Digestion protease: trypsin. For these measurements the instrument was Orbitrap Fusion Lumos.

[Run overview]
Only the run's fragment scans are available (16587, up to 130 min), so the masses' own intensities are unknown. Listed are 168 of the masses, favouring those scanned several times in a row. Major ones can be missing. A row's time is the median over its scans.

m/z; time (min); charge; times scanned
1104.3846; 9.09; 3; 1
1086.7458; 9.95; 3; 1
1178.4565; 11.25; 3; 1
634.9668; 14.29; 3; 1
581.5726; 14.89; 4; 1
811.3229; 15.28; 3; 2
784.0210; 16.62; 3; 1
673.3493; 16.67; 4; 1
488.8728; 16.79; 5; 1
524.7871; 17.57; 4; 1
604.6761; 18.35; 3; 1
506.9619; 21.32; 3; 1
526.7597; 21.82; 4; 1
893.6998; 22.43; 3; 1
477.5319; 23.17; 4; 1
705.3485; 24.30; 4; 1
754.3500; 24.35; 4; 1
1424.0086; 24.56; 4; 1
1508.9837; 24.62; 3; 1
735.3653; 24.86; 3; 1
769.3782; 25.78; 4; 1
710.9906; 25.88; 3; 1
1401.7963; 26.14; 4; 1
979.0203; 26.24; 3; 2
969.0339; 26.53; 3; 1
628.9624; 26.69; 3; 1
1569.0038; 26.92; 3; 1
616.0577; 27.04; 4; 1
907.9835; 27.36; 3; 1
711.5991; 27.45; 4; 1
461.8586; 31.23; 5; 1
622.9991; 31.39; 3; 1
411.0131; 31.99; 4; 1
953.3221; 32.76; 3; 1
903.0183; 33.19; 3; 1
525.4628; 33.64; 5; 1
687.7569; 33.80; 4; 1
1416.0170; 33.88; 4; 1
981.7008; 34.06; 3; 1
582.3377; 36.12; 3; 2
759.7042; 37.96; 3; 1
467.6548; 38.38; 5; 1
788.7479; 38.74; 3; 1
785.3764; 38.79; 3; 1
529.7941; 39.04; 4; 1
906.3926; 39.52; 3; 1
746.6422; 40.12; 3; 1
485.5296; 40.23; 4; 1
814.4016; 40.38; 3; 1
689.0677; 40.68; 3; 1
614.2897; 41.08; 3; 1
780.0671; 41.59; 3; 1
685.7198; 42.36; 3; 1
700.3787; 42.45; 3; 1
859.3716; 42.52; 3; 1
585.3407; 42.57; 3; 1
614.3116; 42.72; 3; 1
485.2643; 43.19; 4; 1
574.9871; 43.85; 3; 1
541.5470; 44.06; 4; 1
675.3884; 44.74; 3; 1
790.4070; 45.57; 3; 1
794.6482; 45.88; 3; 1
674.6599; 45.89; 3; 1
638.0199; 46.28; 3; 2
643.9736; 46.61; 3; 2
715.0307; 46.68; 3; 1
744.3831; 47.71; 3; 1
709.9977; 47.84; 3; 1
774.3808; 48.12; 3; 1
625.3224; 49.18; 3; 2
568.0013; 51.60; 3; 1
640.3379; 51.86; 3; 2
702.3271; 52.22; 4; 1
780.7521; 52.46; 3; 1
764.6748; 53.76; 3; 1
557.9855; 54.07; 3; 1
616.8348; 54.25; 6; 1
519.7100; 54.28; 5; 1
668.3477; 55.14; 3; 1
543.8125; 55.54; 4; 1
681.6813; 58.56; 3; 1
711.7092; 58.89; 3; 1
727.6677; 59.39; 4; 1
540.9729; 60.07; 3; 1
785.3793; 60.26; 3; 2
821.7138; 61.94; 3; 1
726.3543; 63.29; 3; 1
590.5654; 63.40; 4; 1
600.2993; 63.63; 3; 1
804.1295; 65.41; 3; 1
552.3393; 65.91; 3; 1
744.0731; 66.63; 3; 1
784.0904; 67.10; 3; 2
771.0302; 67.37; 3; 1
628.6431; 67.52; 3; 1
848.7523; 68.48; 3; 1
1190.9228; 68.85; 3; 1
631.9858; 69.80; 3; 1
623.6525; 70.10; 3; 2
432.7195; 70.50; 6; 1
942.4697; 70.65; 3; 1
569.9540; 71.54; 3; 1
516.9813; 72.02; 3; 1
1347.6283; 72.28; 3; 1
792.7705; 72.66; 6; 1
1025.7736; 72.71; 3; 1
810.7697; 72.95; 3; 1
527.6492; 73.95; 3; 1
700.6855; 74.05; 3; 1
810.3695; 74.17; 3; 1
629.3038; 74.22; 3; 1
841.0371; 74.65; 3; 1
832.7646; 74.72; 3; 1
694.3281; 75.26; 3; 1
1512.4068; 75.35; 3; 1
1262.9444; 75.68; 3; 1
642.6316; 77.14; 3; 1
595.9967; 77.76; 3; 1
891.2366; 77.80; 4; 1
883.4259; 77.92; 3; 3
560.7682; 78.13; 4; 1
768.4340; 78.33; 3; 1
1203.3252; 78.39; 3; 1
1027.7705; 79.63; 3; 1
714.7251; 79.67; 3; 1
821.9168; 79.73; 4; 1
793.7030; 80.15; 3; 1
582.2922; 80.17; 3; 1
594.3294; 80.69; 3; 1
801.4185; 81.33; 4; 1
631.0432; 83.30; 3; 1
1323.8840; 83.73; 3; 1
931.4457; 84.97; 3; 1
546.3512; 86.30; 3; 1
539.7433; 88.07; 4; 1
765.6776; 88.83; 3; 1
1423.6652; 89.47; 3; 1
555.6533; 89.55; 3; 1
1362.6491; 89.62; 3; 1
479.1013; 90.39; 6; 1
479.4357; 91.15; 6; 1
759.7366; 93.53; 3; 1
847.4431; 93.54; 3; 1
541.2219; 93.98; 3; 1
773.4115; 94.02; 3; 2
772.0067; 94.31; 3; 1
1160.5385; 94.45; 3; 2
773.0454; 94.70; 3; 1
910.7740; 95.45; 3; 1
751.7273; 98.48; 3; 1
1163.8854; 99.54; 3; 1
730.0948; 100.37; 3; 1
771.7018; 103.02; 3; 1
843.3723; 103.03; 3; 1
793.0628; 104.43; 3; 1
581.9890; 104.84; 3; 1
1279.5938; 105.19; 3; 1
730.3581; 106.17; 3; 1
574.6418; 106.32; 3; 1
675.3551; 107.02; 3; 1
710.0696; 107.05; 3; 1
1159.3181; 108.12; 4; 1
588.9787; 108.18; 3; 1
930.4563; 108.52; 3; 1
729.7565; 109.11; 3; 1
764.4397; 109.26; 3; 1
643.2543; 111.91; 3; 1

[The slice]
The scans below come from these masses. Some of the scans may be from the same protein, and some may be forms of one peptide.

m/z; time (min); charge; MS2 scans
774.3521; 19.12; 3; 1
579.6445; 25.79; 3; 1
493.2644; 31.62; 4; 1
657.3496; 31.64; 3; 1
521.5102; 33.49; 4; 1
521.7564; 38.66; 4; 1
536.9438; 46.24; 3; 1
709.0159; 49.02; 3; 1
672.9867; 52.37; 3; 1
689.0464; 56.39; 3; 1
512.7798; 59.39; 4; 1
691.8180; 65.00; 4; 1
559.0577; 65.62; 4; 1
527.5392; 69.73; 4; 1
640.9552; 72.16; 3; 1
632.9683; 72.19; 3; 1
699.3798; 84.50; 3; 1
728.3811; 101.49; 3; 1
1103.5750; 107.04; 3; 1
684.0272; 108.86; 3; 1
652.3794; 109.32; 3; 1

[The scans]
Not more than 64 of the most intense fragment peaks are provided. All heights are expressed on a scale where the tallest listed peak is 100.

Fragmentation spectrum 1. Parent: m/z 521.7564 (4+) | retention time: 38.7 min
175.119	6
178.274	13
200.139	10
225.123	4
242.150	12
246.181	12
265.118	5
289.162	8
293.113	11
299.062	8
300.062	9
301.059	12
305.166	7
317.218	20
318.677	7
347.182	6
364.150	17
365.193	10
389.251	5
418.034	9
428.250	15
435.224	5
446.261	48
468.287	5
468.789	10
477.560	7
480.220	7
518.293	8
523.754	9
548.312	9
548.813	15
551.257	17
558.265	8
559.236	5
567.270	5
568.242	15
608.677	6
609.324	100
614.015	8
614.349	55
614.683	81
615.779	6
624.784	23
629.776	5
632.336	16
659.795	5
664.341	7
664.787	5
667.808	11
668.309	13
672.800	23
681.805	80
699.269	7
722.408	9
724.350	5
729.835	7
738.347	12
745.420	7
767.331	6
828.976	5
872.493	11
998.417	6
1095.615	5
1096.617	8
Hits:
#1 NLHDALSGHTSN(deam)NIYEAVK (confidence 0.85)
#2 NLHDALSGHTSNN(deam)IYEAVK (confidence 0.15)
Localization is not certain.
Annotation for the first candidate: 200.139 = a2 | 246.181 = y2 | 265.118 = internal YE-CO | 293.113 = internal YE | 305.166 = y5++ | 317.218 = y3 | 347.182 = b3-H2O | 364.150 = internal YEA | 365.193 = b3 | 428.250 = y4-H2O | 446.261 = y4 | 480.220 = b4 | 523.754 = b10++ | 551.257 = b5 | 558.265 = b11-H2O++ | 567.270 = b11++ | 609.324 = y5 | 615.779 = b12-H2O++ | 624.784 = b12++ | 664.341 = b6 | 672.800 = b13-H2O++ | 681.805 = b13++ | 722.408 = y6 | 729.835 = b14-NH3++ | 738.347 = b14++

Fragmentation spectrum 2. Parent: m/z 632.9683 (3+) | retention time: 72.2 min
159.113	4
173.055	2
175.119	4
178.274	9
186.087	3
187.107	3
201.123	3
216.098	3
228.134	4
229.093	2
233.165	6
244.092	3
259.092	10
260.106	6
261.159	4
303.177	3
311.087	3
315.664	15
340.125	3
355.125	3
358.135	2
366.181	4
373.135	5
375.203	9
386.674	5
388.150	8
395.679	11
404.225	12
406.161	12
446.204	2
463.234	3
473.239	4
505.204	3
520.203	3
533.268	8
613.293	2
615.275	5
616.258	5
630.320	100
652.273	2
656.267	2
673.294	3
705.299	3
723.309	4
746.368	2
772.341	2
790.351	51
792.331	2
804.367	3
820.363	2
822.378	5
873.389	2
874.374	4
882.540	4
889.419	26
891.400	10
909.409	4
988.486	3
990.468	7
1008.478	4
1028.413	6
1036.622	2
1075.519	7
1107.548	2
Hits:
#1 GDGQFFAVSVVC(cam)PETGAR (confidence 0.99)
Annotation: 159.113 = internal VS-CO | 173.055 = b2 | 175.119 = y1 | 186.087 = internal GQ | 187.107 = internal VS | 260.106 = internal VC(cam) | 303.177 = y3 | 315.664 = y6++ | 340.125 = b4-H2O | 358.135 = b4 | 366.181 = internal FFA | 386.674 = y7-H2O++ | 395.679 = y7++ | 404.225 = y4 | 446.204 = internal SVVC(cam) | 505.204 = b5 | 533.268 = y5 | 613.293 = y6-NH3 | 630.320 = y6 | 652.273 = b6 | 705.299 = b7-H2O | 723.309 = b7 | 772.341 = y7-H2O | 790.351 = y7 | 804.367 = b8-H2O | 822.378 = b8 | 889.419 = y8 | 891.400 = b9-H2O | 909.409 = b9 | 988.486 = y9 | 990.468 = b10-H2O | 1008.478 = b10 | 1075.519 = y10 | 1107.548 = b11

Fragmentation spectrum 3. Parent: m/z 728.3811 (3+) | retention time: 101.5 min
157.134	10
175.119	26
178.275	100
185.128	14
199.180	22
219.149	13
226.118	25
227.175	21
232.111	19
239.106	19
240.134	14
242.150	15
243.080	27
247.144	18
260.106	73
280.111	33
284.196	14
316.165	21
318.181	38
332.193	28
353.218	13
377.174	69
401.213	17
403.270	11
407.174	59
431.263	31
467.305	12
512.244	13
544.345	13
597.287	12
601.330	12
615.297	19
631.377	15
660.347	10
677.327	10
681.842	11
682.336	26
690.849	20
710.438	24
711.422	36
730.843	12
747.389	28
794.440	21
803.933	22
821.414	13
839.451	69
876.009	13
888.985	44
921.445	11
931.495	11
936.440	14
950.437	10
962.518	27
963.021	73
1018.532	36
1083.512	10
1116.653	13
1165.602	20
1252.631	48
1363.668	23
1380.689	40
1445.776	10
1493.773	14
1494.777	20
Hits:
#1 VC(cam)FVALIQSFSHYSIVGQK (confidence 0.99)
Annotation: 157.134 = internal AL-CO | 185.128 = internal AL | 199.180 = internal LI-CO | 219.149 = internal FV-CO | 227.175 = internal LI | 232.111 = a2 | 242.150 = internal IQ | 247.144 = internal FV | 260.106 = b2 | 284.196 = internal VAL | 318.181 = internal FVA | 332.193 = y3 | 407.174 = b3 | 431.263 = y4 | 544.345 = y5 | 631.377 = y6 | 681.842 = y12-H2O++ | 682.336 = y12-NH3++ | 690.849 = y12++ | 747.389 = y13++ | 794.440 = y7 | 803.933 = y14++ | 839.451 = y15++ | 888.985 = y16++ | 962.518 = y17++ | 1018.532 = b9 | 1165.602 = b10 | 1252.631 = b11 | 1363.668 = y12-NH3 | 1380.689 = y12 | 1493.773 = y13 | 1494.777 = y13 13C

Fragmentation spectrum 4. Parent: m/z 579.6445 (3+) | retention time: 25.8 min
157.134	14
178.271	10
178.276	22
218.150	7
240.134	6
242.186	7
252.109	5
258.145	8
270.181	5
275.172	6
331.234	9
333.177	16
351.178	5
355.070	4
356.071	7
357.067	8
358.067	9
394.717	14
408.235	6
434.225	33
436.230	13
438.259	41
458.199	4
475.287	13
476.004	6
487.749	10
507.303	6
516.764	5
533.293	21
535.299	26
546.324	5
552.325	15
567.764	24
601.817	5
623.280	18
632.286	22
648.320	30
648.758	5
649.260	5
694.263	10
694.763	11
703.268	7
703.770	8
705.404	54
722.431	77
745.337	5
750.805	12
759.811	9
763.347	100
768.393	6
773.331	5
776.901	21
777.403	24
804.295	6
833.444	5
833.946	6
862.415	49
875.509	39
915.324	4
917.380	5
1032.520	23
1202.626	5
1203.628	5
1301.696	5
Hits: unidentified

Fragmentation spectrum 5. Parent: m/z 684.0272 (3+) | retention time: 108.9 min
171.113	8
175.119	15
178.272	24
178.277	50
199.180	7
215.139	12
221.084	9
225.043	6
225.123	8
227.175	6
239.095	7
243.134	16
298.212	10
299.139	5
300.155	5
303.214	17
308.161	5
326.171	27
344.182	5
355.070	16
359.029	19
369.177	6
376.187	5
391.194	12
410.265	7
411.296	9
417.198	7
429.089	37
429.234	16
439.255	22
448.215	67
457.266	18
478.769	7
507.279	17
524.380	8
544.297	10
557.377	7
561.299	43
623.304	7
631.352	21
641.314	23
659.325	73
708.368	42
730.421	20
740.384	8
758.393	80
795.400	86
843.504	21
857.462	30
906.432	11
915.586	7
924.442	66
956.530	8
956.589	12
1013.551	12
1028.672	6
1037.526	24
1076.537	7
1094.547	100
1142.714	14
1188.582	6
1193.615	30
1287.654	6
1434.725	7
Hits:
#1 (ac)-VTTLSDVVVGLESFIGSER (confidence 0.80)
Annotation: 171.113 = internal GL | 175.119 = y1 | 215.139 = a2 | 225.123 = b2-H2O | 243.134 = b2 | 298.212 = internal VVV | 300.155 = internal GLE | 326.171 = b3-H2O | 344.182 = b3 | 391.194 = y3 | 417.198 = internal TLSD | 439.255 = b4-H2O | 448.215 = y4 | 457.266 = b4 | 544.297 = b5 | 561.299 = y5 | 641.314 = b6-H2O | 659.325 = b6 | 708.368 = y6 | 740.384 = b7-H2O | 758.393 = b7 | 795.400 = y7 | 857.462 = b8 | 906.432 = y8-H2O | 924.442 = y8 | 956.530 = b9 | 1013.551 = b10 | 1037.526 = y9 | 1076.537 = y10-H2O | 1094.547 = y10 | 1193.615 = y11

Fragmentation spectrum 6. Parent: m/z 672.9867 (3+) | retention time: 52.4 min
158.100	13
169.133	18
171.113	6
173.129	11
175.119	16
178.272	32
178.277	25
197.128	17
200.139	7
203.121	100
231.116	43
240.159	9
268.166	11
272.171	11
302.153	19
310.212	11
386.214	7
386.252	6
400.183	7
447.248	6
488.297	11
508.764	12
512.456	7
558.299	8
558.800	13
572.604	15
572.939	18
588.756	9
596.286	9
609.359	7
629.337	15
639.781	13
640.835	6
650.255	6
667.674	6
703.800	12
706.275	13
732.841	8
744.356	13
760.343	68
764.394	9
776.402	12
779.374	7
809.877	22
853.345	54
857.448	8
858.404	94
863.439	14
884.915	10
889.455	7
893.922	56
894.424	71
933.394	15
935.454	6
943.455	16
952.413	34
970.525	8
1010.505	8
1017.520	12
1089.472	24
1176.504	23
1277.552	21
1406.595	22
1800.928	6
Hits:
#1 MVAPVLETSHVFC(cam)C(cam)PNR (confidence 0.99)
Annotation: 169.133 = internal PV-CO | 171.113 = internal VA | 175.119 = y1 | 197.128 = internal PV | 203.121 = a2 | 231.116 = b2 | 268.166 = internal VAP | 302.153 = b3 | 310.212 = internal PVL | 386.214 = y3 | 572.604 = y14+++ | 572.939 = y14+++ 13C | 588.756 = y9++ | 596.286 = y15+++ | 703.800 = y11++ | 706.275 = y5 | 760.343 = y12++ | 809.877 = y13++ | 853.345 = y6 | 858.404 = y14++ | 884.915 = y15-H2O++ | 893.922 = y15++ | 894.424 = y15++ 13C | 943.455 = y16++ | 952.413 = y7 | 1089.472 = y8 | 1176.504 = y9 | 1277.552 = y10 | 1406.595 = y11

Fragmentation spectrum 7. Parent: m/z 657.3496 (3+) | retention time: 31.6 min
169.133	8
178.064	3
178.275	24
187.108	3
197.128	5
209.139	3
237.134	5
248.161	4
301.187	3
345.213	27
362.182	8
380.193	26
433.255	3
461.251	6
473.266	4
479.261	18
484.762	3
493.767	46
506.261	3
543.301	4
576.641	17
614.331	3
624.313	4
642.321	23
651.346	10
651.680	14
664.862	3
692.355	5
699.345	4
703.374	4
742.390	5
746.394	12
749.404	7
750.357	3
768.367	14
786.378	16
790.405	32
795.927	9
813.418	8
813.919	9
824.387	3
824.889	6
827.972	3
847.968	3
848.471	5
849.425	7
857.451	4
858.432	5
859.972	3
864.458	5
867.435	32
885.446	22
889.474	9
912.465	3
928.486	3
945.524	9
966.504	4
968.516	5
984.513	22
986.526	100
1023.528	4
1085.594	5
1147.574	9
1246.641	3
Hits:
#1 ELHVYGSVVPVSSRDPTK (confidence 0.99)
Annotation: 169.133 = internal VP-CO | 187.108 = internal SV | 197.128 = internal VP | 209.139 = internal HV-CO | 237.134 = internal HV | 248.161 = y2 | 345.213 = y3 | 362.182 = b3-H2O | 380.193 = b3 | 461.251 = b4-H2O | 479.261 = b4 | 484.762 = y9-H2O++ | 493.767 = y9++ | 543.301 = y10++ | 576.641 = y16+++ | 614.331 = a5 | 624.313 = b5-H2O | 642.321 = b5 | 651.346 = parent-H2O+++ | 651.680 = parent-NH3+++ | 664.862 = y13++ | 699.345 = b6 | 703.374 = y6 | 746.394 = y14++ | 768.367 = b7-H2O | 786.378 = b7 | 790.405 = y7 | 795.927 = y15++ | 813.418 = b15++ | 813.919 = b15++ 13C | 857.451 = a8 | 864.458 = y16++ | 867.435 = b8-H2O | 885.446 = b8 | 889.474 = y8 | 912.465 = b17++ | 966.504 = b9-H2O | 968.516 = y9-H2O | 984.513 = b9 | 986.526 = y9 | 1085.594 = y10

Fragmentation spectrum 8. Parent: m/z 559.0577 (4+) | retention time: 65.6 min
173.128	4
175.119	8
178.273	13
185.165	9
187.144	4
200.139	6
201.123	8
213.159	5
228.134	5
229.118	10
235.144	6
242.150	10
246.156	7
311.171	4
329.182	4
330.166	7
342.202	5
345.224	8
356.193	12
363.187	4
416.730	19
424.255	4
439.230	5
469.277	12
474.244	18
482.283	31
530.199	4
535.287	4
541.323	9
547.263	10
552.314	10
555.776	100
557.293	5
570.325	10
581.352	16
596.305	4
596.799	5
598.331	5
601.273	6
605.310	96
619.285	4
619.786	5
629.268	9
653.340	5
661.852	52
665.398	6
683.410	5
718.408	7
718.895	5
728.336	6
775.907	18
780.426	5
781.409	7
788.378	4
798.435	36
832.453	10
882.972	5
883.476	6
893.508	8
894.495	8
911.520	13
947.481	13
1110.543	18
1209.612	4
Hits:
#1 LQNLTIDILVYDNHVHVAR (confidence 0.99)
Annotation: 175.119 = y1 | 185.165 = internal LV-CO | 200.139 = internal NL-CO | 201.123 = internal ID-CO | 213.159 = internal LV | 228.134 = internal NL | 229.118 = internal ID | 242.150 = b2 | 246.156 = y2 | 311.171 = internal NLT-H2O | 329.182 = internal NLT | 330.166 = internal TID | 342.202 = internal IDI | 345.224 = y3 | 356.193 = b3 | 416.730 = y7++ | 469.277 = b4 | 474.244 = y8++ | 482.283 = y4 | 530.199 = internal YDNH | 547.263 = y9-NH3++ | 552.314 = b5-H2O | 555.776 = y9++ | 570.325 = b5 | 581.352 = y5 | 596.305 = y10-H2O++ | 596.799 = y10-NH3++ | 605.310 = y10++ | 653.340 = y11-NH3++ | 661.852 = y11++ | 665.398 = b6-H2O | 683.410 = b6 | 718.408 = y6 | 775.907 = y13++ | 780.426 = b7-H2O | 781.409 = b7-NH3 | 798.435 = b7 | 832.453 = y7 | 882.972 = y15++ | 883.476 = y15++ 13C | 893.508 = b8-H2O | 894.495 = b8-NH3 | 911.520 = b8 | 947.481 = y8 | 1110.543 = y9 | 1209.612 = y10

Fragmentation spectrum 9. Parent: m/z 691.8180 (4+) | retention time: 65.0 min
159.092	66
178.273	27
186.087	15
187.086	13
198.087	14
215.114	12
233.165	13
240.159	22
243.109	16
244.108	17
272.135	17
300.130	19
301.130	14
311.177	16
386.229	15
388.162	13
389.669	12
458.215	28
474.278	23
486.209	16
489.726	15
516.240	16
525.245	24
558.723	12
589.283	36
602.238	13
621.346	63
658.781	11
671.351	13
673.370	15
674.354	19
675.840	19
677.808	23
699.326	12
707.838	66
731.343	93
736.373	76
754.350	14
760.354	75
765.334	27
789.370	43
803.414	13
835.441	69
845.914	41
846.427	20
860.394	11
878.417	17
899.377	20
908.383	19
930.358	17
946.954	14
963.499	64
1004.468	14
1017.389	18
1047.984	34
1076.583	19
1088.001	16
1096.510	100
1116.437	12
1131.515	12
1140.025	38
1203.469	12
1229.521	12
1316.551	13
Hits:
#1 GGAGGWSPSDSDHYQWLQVDFGNRK (confidence 0.99)
Annotation: 159.092 = Imm-W | 186.087 = b3 | 215.114 = a4 | 243.109 = b4 | 244.108 = internal GW | 272.135 = a5 | 300.130 = b5 | 301.130 = internal HY | 311.177 = y5++ | 388.162 = internal GGWS | 458.215 = a6 | 474.278 = y4 | 486.209 = b6 | 621.346 = y5 | 731.343 = y18+++ | 736.373 = y6 | 760.354 = y19+++ | 835.441 = y7 | 860.394 = y22+++ | 946.954 = y15++ | 963.499 = y8 | 1004.468 = y16++ | 1047.984 = y17++ | 1076.583 = y9 | 1088.001 = y18-NH3++ | 1096.510 = y18++ | 1131.515 = y19-NH3++ | 1140.025 = y19++

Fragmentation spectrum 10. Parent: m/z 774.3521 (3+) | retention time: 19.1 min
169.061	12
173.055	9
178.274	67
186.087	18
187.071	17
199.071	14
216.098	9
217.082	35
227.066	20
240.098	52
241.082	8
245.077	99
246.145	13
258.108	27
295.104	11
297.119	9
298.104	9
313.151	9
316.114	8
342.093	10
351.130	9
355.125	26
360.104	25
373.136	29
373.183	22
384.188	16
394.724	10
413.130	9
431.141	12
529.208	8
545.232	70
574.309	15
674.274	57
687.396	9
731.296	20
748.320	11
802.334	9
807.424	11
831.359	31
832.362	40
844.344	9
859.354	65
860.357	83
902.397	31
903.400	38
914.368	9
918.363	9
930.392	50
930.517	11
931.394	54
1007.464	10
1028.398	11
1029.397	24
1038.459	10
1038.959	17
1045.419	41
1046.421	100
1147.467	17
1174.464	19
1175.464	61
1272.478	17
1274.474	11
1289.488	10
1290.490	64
Hits:
#1 SVIHHLTAASSEM(ox)DEEHGQLN (confidence 0.60)
Annotation: 246.145 = y2 | 394.724 = b7++ | 574.309 = b5 | 687.396 = b6 | 930.517 = b9 | 1038.459 = b19++ | 1038.959 = b19++ 13C

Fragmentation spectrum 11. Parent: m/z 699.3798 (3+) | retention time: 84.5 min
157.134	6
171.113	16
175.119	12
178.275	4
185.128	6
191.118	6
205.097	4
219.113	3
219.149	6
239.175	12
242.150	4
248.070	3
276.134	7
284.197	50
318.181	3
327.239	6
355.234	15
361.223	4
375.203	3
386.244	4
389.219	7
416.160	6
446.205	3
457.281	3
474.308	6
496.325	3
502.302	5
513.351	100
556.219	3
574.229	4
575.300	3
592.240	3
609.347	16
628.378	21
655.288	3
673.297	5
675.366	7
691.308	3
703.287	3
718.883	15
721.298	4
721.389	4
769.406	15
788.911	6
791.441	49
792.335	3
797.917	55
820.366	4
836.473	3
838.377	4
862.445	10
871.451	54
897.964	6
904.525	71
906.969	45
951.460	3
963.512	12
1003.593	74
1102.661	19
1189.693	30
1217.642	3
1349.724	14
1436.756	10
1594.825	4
Hits:
#1 GLLAFGTSC(cam)SVVLYDPLKR (confidence 0.99)
Annotation: 157.134 = internal LA-CO | 171.113 = b2 | 175.119 = y1 | 185.128 = internal LA | 191.118 = internal AF-CO | 205.097 = internal FG | 219.113 = internal AF | 248.070 = internal SC(cam) | 276.134 = internal AFG | 284.197 = b3 | 327.239 = a4 | 355.234 = b4 | 389.219 = internal LAFG | 446.205 = internal C(cam)SVV | 474.308 = a5 | 496.325 = y4-NH3 | 502.302 = b5 | 513.351 = y4 | 628.378 = y5 | 675.366 = y11++ | 718.883 = y12++ | 769.406 = y13++ | 788.911 = y14-H2O++ | 791.441 = y6 | 797.917 = y14++ | 862.445 = y15-H2O++ | 871.451 = y15++ | 897.964 = y16-H2O++ | 904.525 = y7 | 906.969 = y16++ | 963.512 = y17++ | 1003.593 = y8 | 1102.661 = y9 | 1189.693 = y10 | 1349.724 = y11 | 1436.756 = y12 | 1594.825 = y14

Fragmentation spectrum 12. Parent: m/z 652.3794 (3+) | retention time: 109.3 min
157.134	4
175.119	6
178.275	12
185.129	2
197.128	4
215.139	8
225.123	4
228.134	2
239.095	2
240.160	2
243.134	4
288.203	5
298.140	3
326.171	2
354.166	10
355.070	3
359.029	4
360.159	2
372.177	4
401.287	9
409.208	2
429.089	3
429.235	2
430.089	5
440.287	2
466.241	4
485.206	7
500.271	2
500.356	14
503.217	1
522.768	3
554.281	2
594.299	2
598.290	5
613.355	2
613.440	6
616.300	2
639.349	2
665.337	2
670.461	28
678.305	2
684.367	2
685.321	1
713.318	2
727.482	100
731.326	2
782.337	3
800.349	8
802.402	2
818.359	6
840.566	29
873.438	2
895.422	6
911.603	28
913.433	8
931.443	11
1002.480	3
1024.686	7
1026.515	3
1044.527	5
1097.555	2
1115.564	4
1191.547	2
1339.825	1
Hits:
#1 ELEMLDSLLALGGLVLLR (confidence 0.99)
Annotation: 157.134 = internal LA-CO | 175.119 = y1 | 185.129 = internal LA | 215.139 = a2 | 225.123 = b2-H2O | 228.134 = internal LGG | 243.134 = b2 | 288.203 = y2 | 354.166 = b3-H2O | 360.159 = internal MLD | 372.177 = b3 | 401.287 = y3 | 429.235 = internal LDSL | 485.206 = b4-H2O | 500.356 = y4 | 503.217 = b4 | 598.290 = b5-H2O | 613.440 = y5 | 616.300 = b5 | 670.461 = y6 | 713.318 = b6-H2O | 727.482 = y7 | 731.326 = b6 | 800.349 = b7-H2O | 818.359 = b7 | 840.566 = y8 | 911.603 = y9 | 913.433 = b8-H2O | 931.443 = b8 | 1024.686 = y10 | 1026.515 = b9-H2O | 1044.527 = b9 | 1097.555 = b10-H2O | 1115.564 = b10 | 1339.825 = y13

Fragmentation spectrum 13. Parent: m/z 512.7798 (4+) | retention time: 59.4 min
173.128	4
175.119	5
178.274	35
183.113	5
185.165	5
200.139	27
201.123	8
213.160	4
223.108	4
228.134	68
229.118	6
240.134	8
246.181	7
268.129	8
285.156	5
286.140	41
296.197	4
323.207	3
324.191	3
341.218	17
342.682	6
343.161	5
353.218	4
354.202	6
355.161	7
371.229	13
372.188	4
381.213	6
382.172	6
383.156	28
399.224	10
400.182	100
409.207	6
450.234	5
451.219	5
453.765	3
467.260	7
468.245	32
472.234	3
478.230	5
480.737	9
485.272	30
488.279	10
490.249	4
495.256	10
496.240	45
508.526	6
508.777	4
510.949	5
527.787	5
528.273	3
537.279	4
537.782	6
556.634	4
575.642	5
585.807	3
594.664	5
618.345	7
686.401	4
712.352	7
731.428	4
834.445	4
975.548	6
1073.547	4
Hits:
#1 N(-nh3)GLLHGHFTLPFLKDEVK (confidence 0.65)
Annotation: 240.134 = a3 | 246.181 = y2 | 268.129 = b3 | 353.218 = a4 | 381.213 = b4 | 472.234 = y4-H2O | 480.737 = b9++ | 488.279 = y8++ | 490.249 = y4 | 508.526 = parent-NH3++++ | 508.777 = parent-NH3++++ 13C | 510.949 = y13+++ | 528.273 = b10-H2O++ | 537.279 = b10++ | 556.634 = y14+++ | 585.807 = b11++ | 618.345 = y5 | 712.352 = b7 | 731.428 = y6 | 834.445 = y14++ | 975.548 = y8 | 1073.547 = b10

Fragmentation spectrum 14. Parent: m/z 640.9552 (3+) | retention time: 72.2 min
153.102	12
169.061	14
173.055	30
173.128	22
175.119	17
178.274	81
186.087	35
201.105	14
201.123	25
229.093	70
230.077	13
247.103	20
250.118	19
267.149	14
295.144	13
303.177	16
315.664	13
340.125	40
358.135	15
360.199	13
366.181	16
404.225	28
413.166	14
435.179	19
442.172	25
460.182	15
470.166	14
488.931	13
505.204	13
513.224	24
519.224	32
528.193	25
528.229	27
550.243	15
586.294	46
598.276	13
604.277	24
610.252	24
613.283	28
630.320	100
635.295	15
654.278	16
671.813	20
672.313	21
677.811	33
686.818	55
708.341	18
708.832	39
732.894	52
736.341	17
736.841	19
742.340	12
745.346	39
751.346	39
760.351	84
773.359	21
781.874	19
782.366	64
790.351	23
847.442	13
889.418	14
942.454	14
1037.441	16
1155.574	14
Hits: unidentified

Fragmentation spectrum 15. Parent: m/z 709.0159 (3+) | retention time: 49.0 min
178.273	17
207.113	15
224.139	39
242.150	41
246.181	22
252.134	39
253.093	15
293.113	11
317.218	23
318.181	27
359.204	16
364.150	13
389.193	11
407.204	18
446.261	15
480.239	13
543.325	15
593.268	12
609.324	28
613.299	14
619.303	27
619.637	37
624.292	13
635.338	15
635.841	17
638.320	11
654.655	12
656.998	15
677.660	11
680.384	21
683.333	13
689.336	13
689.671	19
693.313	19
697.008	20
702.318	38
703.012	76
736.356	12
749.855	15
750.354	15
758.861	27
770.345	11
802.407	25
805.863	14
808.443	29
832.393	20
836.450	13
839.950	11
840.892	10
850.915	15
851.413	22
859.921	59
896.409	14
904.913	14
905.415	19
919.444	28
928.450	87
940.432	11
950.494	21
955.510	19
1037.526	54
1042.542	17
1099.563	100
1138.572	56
Against scan 1, this peptide measures about 41.03 Da heavier. Shared peaks include that scan's y2, y3, y4 and y5. Shifted by that mass, divided by the ion's charge: scan 1's b13++ to 702.318, b14++ to 758.861.
Hits:
#1 (ac)-NLHDALSGHTSNNIYEAVK (confidence 0.55)
Annotation: 242.150 = a2 | 246.181 = y2 | 252.134 = b2-H2O | 253.093 = internal HD | 293.113 = internal YE | 317.218 = y3 | 364.150 = internal YEA | 389.193 = b3-H2O | 407.204 = b3 | 446.261 = y4 | 593.268 = b5 | 609.324 = y5 | 619.303 = y17+++ | 619.637 = y17+++ 13C | 638.320 = y11++ | 656.998 = y18+++ | 693.313 = b13-H2O++ | 702.318 = b13++ | 703.012 = parent-H2O+++ | 749.855 = b14-H2O++ | 750.354 = b14-NH3++ | 758.861 = b14++ | 802.407 = y15++ | 832.393 = b8-H2O | 836.450 = y7 | 850.915 = y16-H2O++ | 851.413 = y16-NH3++ | 859.921 = y16++ | 896.409 = b16-NH3++ | 904.913 = b16++ | 905.415 = b16++ 13C | 919.444 = y17-H2O++ | 928.450 = y17++ | 940.432 = b17++ | 950.494 = y8 | 1037.526 = y9 | 1138.572 = y10

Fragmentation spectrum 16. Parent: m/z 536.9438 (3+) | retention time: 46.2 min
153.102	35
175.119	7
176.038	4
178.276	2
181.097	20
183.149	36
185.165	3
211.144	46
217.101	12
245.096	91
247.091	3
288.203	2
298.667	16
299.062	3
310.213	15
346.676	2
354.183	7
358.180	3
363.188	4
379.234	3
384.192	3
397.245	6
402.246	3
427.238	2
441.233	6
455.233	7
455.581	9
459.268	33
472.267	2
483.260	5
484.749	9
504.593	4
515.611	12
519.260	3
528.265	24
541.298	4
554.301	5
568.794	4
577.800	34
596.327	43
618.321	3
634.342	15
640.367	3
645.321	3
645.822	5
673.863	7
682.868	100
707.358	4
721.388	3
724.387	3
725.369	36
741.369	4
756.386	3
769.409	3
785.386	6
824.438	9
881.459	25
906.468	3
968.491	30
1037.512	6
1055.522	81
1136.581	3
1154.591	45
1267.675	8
Hits:
#1 PM(ox)PLVSSGVEHGNLR (confidence 0.98)
Annotation: 175.119 = y1 | 181.097 = b2-CH4SO | 183.149 = internal PL-CO | 211.144 = internal PL | 217.101 = a2 | 245.096 = b2 | 288.203 = y2 | 298.667 = y5++ | 310.213 = internal PLV | 354.183 = y6-H2O++ | 358.180 = internal M(ox)PL | 363.188 = y6++ | 397.245 = internal PLVS | 402.246 = y3 | 427.238 = a4 | 441.233 = y8++ | 455.233 = b4 | 455.581 = y13+++ | 459.268 = y4 | 484.749 = y9++ | 504.593 = y14+++ | 515.611 = parent-CH4SO+++ | 519.260 = y10-H2O++ | 528.265 = y10++ | 541.298 = internal PLVSSG | 554.301 = b5 | 568.794 = y11-H2O++ | 577.800 = y11++ | 596.327 = y5 | 634.342 = y12++ | 673.863 = y13-H2O++ | 682.868 = y13++ | 707.358 = y6-H2O | 721.388 = b8-CH4SO | 724.387 = y14-CH4SO++ | 725.369 = y6 | 756.386 = y14++ | 785.386 = b8 | 824.438 = y7 | 881.459 = y8 | 968.491 = y9 | 1037.512 = y10-H2O | 1055.522 = y10 | 1136.581 = y11-H2O | 1154.591 = y11 | 1267.675 = y12

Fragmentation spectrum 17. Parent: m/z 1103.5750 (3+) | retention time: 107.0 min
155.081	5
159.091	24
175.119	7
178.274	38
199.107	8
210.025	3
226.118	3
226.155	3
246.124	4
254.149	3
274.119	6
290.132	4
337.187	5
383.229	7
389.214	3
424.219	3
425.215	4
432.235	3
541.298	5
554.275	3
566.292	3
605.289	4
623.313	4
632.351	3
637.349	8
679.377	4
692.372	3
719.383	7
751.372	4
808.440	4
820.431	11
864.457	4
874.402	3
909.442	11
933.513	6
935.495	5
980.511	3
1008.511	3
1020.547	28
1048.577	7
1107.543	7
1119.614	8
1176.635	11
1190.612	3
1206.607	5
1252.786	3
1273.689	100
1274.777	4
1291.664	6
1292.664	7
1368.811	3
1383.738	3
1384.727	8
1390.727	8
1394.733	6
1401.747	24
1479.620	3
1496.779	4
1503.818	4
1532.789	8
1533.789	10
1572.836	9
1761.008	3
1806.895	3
Hits:
#1 ALPTPQAQQLQDVLSWMQPGVSITSSLAWR (confidence 0.99)
Annotation: 155.081 = internal PG | 159.091 = Imm-W | 175.119 = y1 | 199.107 = internal PT | 226.118 = internal PQ | 246.124 = internal SW-CO | 254.149 = internal PGV | 274.119 = internal SW | 383.229 = b4 | 424.219 = internal PTPQ | 425.215 = internal PQAQ | 432.235 = y3 | 623.313 = internal PTPQAQ | 632.351 = y5 | 637.349 = y12++ | 679.377 = b7 | 692.372 = y13-H2O++ | 719.383 = y6 | 820.431 = y7 | 933.513 = y8 | 935.495 = b9 | 1020.547 = y9 | 1048.577 = b10 | 1119.614 = y10 | 1176.635 = b11 | 1273.689 = y12 | 1291.664 = b12 | 1292.664 = b12 13C | 1383.738 = y13-H2O | 1384.727 = y13-NH3 | 1390.727 = b13 | 1401.747 = y13 | 1503.818 = b14 | 1532.789 = y14 | 1533.789 = y14 13C | 1572.836 = b15-H2O

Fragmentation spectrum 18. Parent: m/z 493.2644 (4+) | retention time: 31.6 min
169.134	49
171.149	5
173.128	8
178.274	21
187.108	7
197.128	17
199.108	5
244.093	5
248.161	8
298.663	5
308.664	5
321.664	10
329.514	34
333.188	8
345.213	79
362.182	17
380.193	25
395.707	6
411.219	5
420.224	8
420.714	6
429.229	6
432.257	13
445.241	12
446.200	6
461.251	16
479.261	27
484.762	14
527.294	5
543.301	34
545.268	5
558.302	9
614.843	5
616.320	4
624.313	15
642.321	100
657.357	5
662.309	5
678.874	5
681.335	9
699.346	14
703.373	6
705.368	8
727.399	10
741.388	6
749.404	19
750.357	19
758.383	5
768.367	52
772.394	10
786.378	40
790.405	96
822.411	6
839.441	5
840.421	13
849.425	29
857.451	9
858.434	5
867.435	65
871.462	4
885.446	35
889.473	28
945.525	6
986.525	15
Same neutral mass as scan 7, in a different charge state and at about the same time. Shared peaks include scan 7's b8, y2, y3, y6, y7, y8, y9 and y10++.
Hits:
#1 ELHVYGSVVPVSSRDPTK (confidence 0.99)
Annotation: 169.134 = internal VP-CO | 187.108 = internal SV | 197.128 = internal VP | 199.108 = internal PT | 248.161 = y2 | 321.664 = b5++ | 329.514 = y9+++ | 345.213 = y3 | 362.182 = b3-H2O | 380.193 = b3 | 395.707 = y7++ | 445.241 = y8++ | 446.200 = internal SSRD | 461.251 = b4-H2O | 479.261 = b4 | 484.762 = y9-H2O++ | 527.294 = internal PVSSR | 543.301 = y10++ | 624.313 = b5-H2O | 642.321 = b5 | 681.335 = b6-H2O | 699.346 = b6 | 703.373 = y6 | 758.383 = a7 | 768.367 = b7-H2O | 772.394 = y7-H2O | 786.378 = b7 | 790.405 = y7 | 857.451 = a8 | 867.435 = b8-H2O | 871.462 = y8-H2O | 885.446 = b8 | 889.473 = y8 | 986.525 = y9

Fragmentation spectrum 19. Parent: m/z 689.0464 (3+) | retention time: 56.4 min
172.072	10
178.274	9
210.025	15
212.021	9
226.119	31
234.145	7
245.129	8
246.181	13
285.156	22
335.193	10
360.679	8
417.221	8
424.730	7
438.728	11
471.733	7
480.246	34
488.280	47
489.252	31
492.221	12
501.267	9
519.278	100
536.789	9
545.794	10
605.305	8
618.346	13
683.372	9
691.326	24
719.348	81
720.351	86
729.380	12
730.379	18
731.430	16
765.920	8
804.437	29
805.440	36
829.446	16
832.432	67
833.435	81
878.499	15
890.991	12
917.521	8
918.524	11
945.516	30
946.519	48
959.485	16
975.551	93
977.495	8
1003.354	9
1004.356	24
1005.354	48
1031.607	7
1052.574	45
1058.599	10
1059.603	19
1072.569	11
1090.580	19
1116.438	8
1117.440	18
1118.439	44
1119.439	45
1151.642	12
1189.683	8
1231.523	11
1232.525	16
Hits:
#1 NGLLHGHFTLPFLKDEVK (confidence 0.99)
Annotation: 172.072 = b2 | 246.181 = y2 | 285.156 = b3 | 438.728 = b8++ | 480.246 = b9-H2O++ | 488.280 = y8++ | 489.252 = b9++ | 536.789 = b10-H2O++ | 545.794 = b10++ | 618.346 = y5 | 683.372 = parent-NH3+++ | 729.380 = b7 | 730.379 = internal PFLKDE | 731.430 = y6 | 765.920 = y13++ | 878.499 = y7 | 890.991 = y15++ | 959.485 = b9-H2O | 975.551 = y8 | 977.495 = b9 | 1072.569 = b10-H2O | 1090.580 = b10 | 1189.683 = y10

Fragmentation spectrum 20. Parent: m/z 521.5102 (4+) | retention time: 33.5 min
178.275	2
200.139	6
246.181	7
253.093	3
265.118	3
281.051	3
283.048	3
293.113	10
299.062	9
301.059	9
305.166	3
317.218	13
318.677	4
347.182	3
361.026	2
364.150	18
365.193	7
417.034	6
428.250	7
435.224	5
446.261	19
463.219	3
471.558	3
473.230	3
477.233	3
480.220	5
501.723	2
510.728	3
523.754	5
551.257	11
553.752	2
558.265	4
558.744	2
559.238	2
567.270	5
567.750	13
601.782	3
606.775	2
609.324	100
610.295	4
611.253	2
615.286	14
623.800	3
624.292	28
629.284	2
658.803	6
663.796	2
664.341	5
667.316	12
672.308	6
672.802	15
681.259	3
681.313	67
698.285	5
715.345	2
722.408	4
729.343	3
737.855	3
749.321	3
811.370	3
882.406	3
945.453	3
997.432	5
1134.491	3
Against scan 1, this peptide measures about 0.98 Da lighter. The peaks in common include that scan's b10++, b11++, y2, y3, y4, y5, y5++ and y6. Moved by the same mass, divided by the ion's charge: scan 1's b12++ to 624.292, b13++ to 681.313, b14++ to 737.855.
Hits:
#1 NLHDALSGHTSNNIYEAVK (confidence 0.99)
Annotation: 200.139 = a2 | 246.181 = y2 | 253.093 = internal HD | 265.118 = internal YE-CO | 293.113 = internal YE | 305.166 = y5++ | 317.218 = y3 | 347.182 = b3-H2O | 364.150 = internal YEA | 365.193 = b3 | 428.250 = y4-H2O | 446.261 = y4 | 463.219 = internal YEAV | 473.230 = b9++ | 477.233 = internal IYEA | 480.220 = b4 | 523.754 = b10++ | 551.257 = b5 | 558.265 = b11-H2O++ | 567.270 = b11++ | 609.324 = y5 | 615.286 = b12-H2O++ | 624.292 = b12++ | 664.341 = b6 | 672.308 = b13-H2O++ | 672.802 = b13-NH3++ | 681.313 = b13++ | 722.408 = y6 | 729.343 = b14-NH3++ | 737.855 = b14++ | 945.453 = b9

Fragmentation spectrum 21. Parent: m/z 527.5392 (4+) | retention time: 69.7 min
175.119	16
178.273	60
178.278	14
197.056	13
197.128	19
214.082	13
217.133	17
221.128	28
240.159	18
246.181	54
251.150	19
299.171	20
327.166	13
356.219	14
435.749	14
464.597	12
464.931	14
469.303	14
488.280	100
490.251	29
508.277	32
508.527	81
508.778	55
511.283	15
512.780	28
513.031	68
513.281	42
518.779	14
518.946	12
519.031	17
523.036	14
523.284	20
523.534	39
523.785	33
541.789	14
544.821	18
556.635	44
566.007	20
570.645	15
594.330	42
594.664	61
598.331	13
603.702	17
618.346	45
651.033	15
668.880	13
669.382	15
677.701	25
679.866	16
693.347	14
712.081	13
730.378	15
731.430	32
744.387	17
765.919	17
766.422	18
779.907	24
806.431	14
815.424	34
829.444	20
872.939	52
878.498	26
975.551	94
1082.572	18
Against scan 19, the neutral mass is about 42.01 Da heavier. Shared peaks include that scan's y2, y5, y6, y7, y8, y8++ and y13++. Moved by the same mass: scan 19's b2 to 214.082, b3 to 327.166.
Hits:
#1 (ac)-NGLLHGHFTLPFLKDEVK (confidence 0.75)
Annotation: 197.056 = b2-NH3 | 214.082 = b2 | 246.181 = y2 | 299.171 = a3 | 327.166 = b3 | 488.280 = y8++ | 490.251 = y4 | 523.036 = parent-H2O++++ | 523.284 = parent-NH3++++ | 523.534 = parent-NH3++++ 13C | 523.785 = parent-NH3++++ 13C2 | 544.821 = y9++ | 556.635 = y14+++ | 594.330 = y15+++ | 594.664 = y15+++ 13C | 618.346 = y5 | 651.033 = y17+++ | 668.880 = y11++ | 669.382 = y11++ 13C | 730.378 = internal PFLKDE | 731.430 = y6 | 765.919 = y13++ | 766.422 = y13++ 13C | 878.498 = y7 | 975.551 = y8

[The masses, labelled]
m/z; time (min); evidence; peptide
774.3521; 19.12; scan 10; SVIHHLTAASSEM(ox)DEEHGQLN (uncertain)
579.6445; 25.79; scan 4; no label
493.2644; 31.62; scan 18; ELHVYGSVVPVSSRDPTK
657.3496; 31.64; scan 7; ELHVYGSVVPVSSRDPTK
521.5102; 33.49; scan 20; NLHDALSGHTSNNIYEAVK
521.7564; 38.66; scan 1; NLHDALSGHTSN(deam)NIYEAVK (site uncertain)
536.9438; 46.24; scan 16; PM(ox)PLVSSGVEHGNLR
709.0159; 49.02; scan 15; (ac)-NLHDALSGHTSNNIYEAVK (uncertain)
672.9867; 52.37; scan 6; MVAPVLETSHVFC(cam)C(cam)PNR
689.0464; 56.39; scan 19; NGLLHGHFTLPFLKDEVK
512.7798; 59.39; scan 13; N(-nh3)GLLHGHFTLPFLKDEVK (uncertain)
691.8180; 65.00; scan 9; GGAGGWSPSDSDHYQWLQVDFGNRK
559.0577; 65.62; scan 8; LQNLTIDILVYDNHVHVAR
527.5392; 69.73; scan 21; (ac)-NGLLHGHFTLPFLKDEVK (uncertain)
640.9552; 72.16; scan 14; no label
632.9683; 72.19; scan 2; GDGQFFAVSVVC(cam)PETGAR
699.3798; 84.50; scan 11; GLLAFGTSC(cam)SVVLYDPLKR
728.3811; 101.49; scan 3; VC(cam)FVALIQSFSHYSIVGQK
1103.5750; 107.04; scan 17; ALPTPQAQQLQDVLSWMQPGVSITSSLAWR
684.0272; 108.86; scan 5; (ac)-VTTLSDVVVGLESFIGSER (uncertain)
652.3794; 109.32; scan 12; ELEMLDSLLALGGLVLLR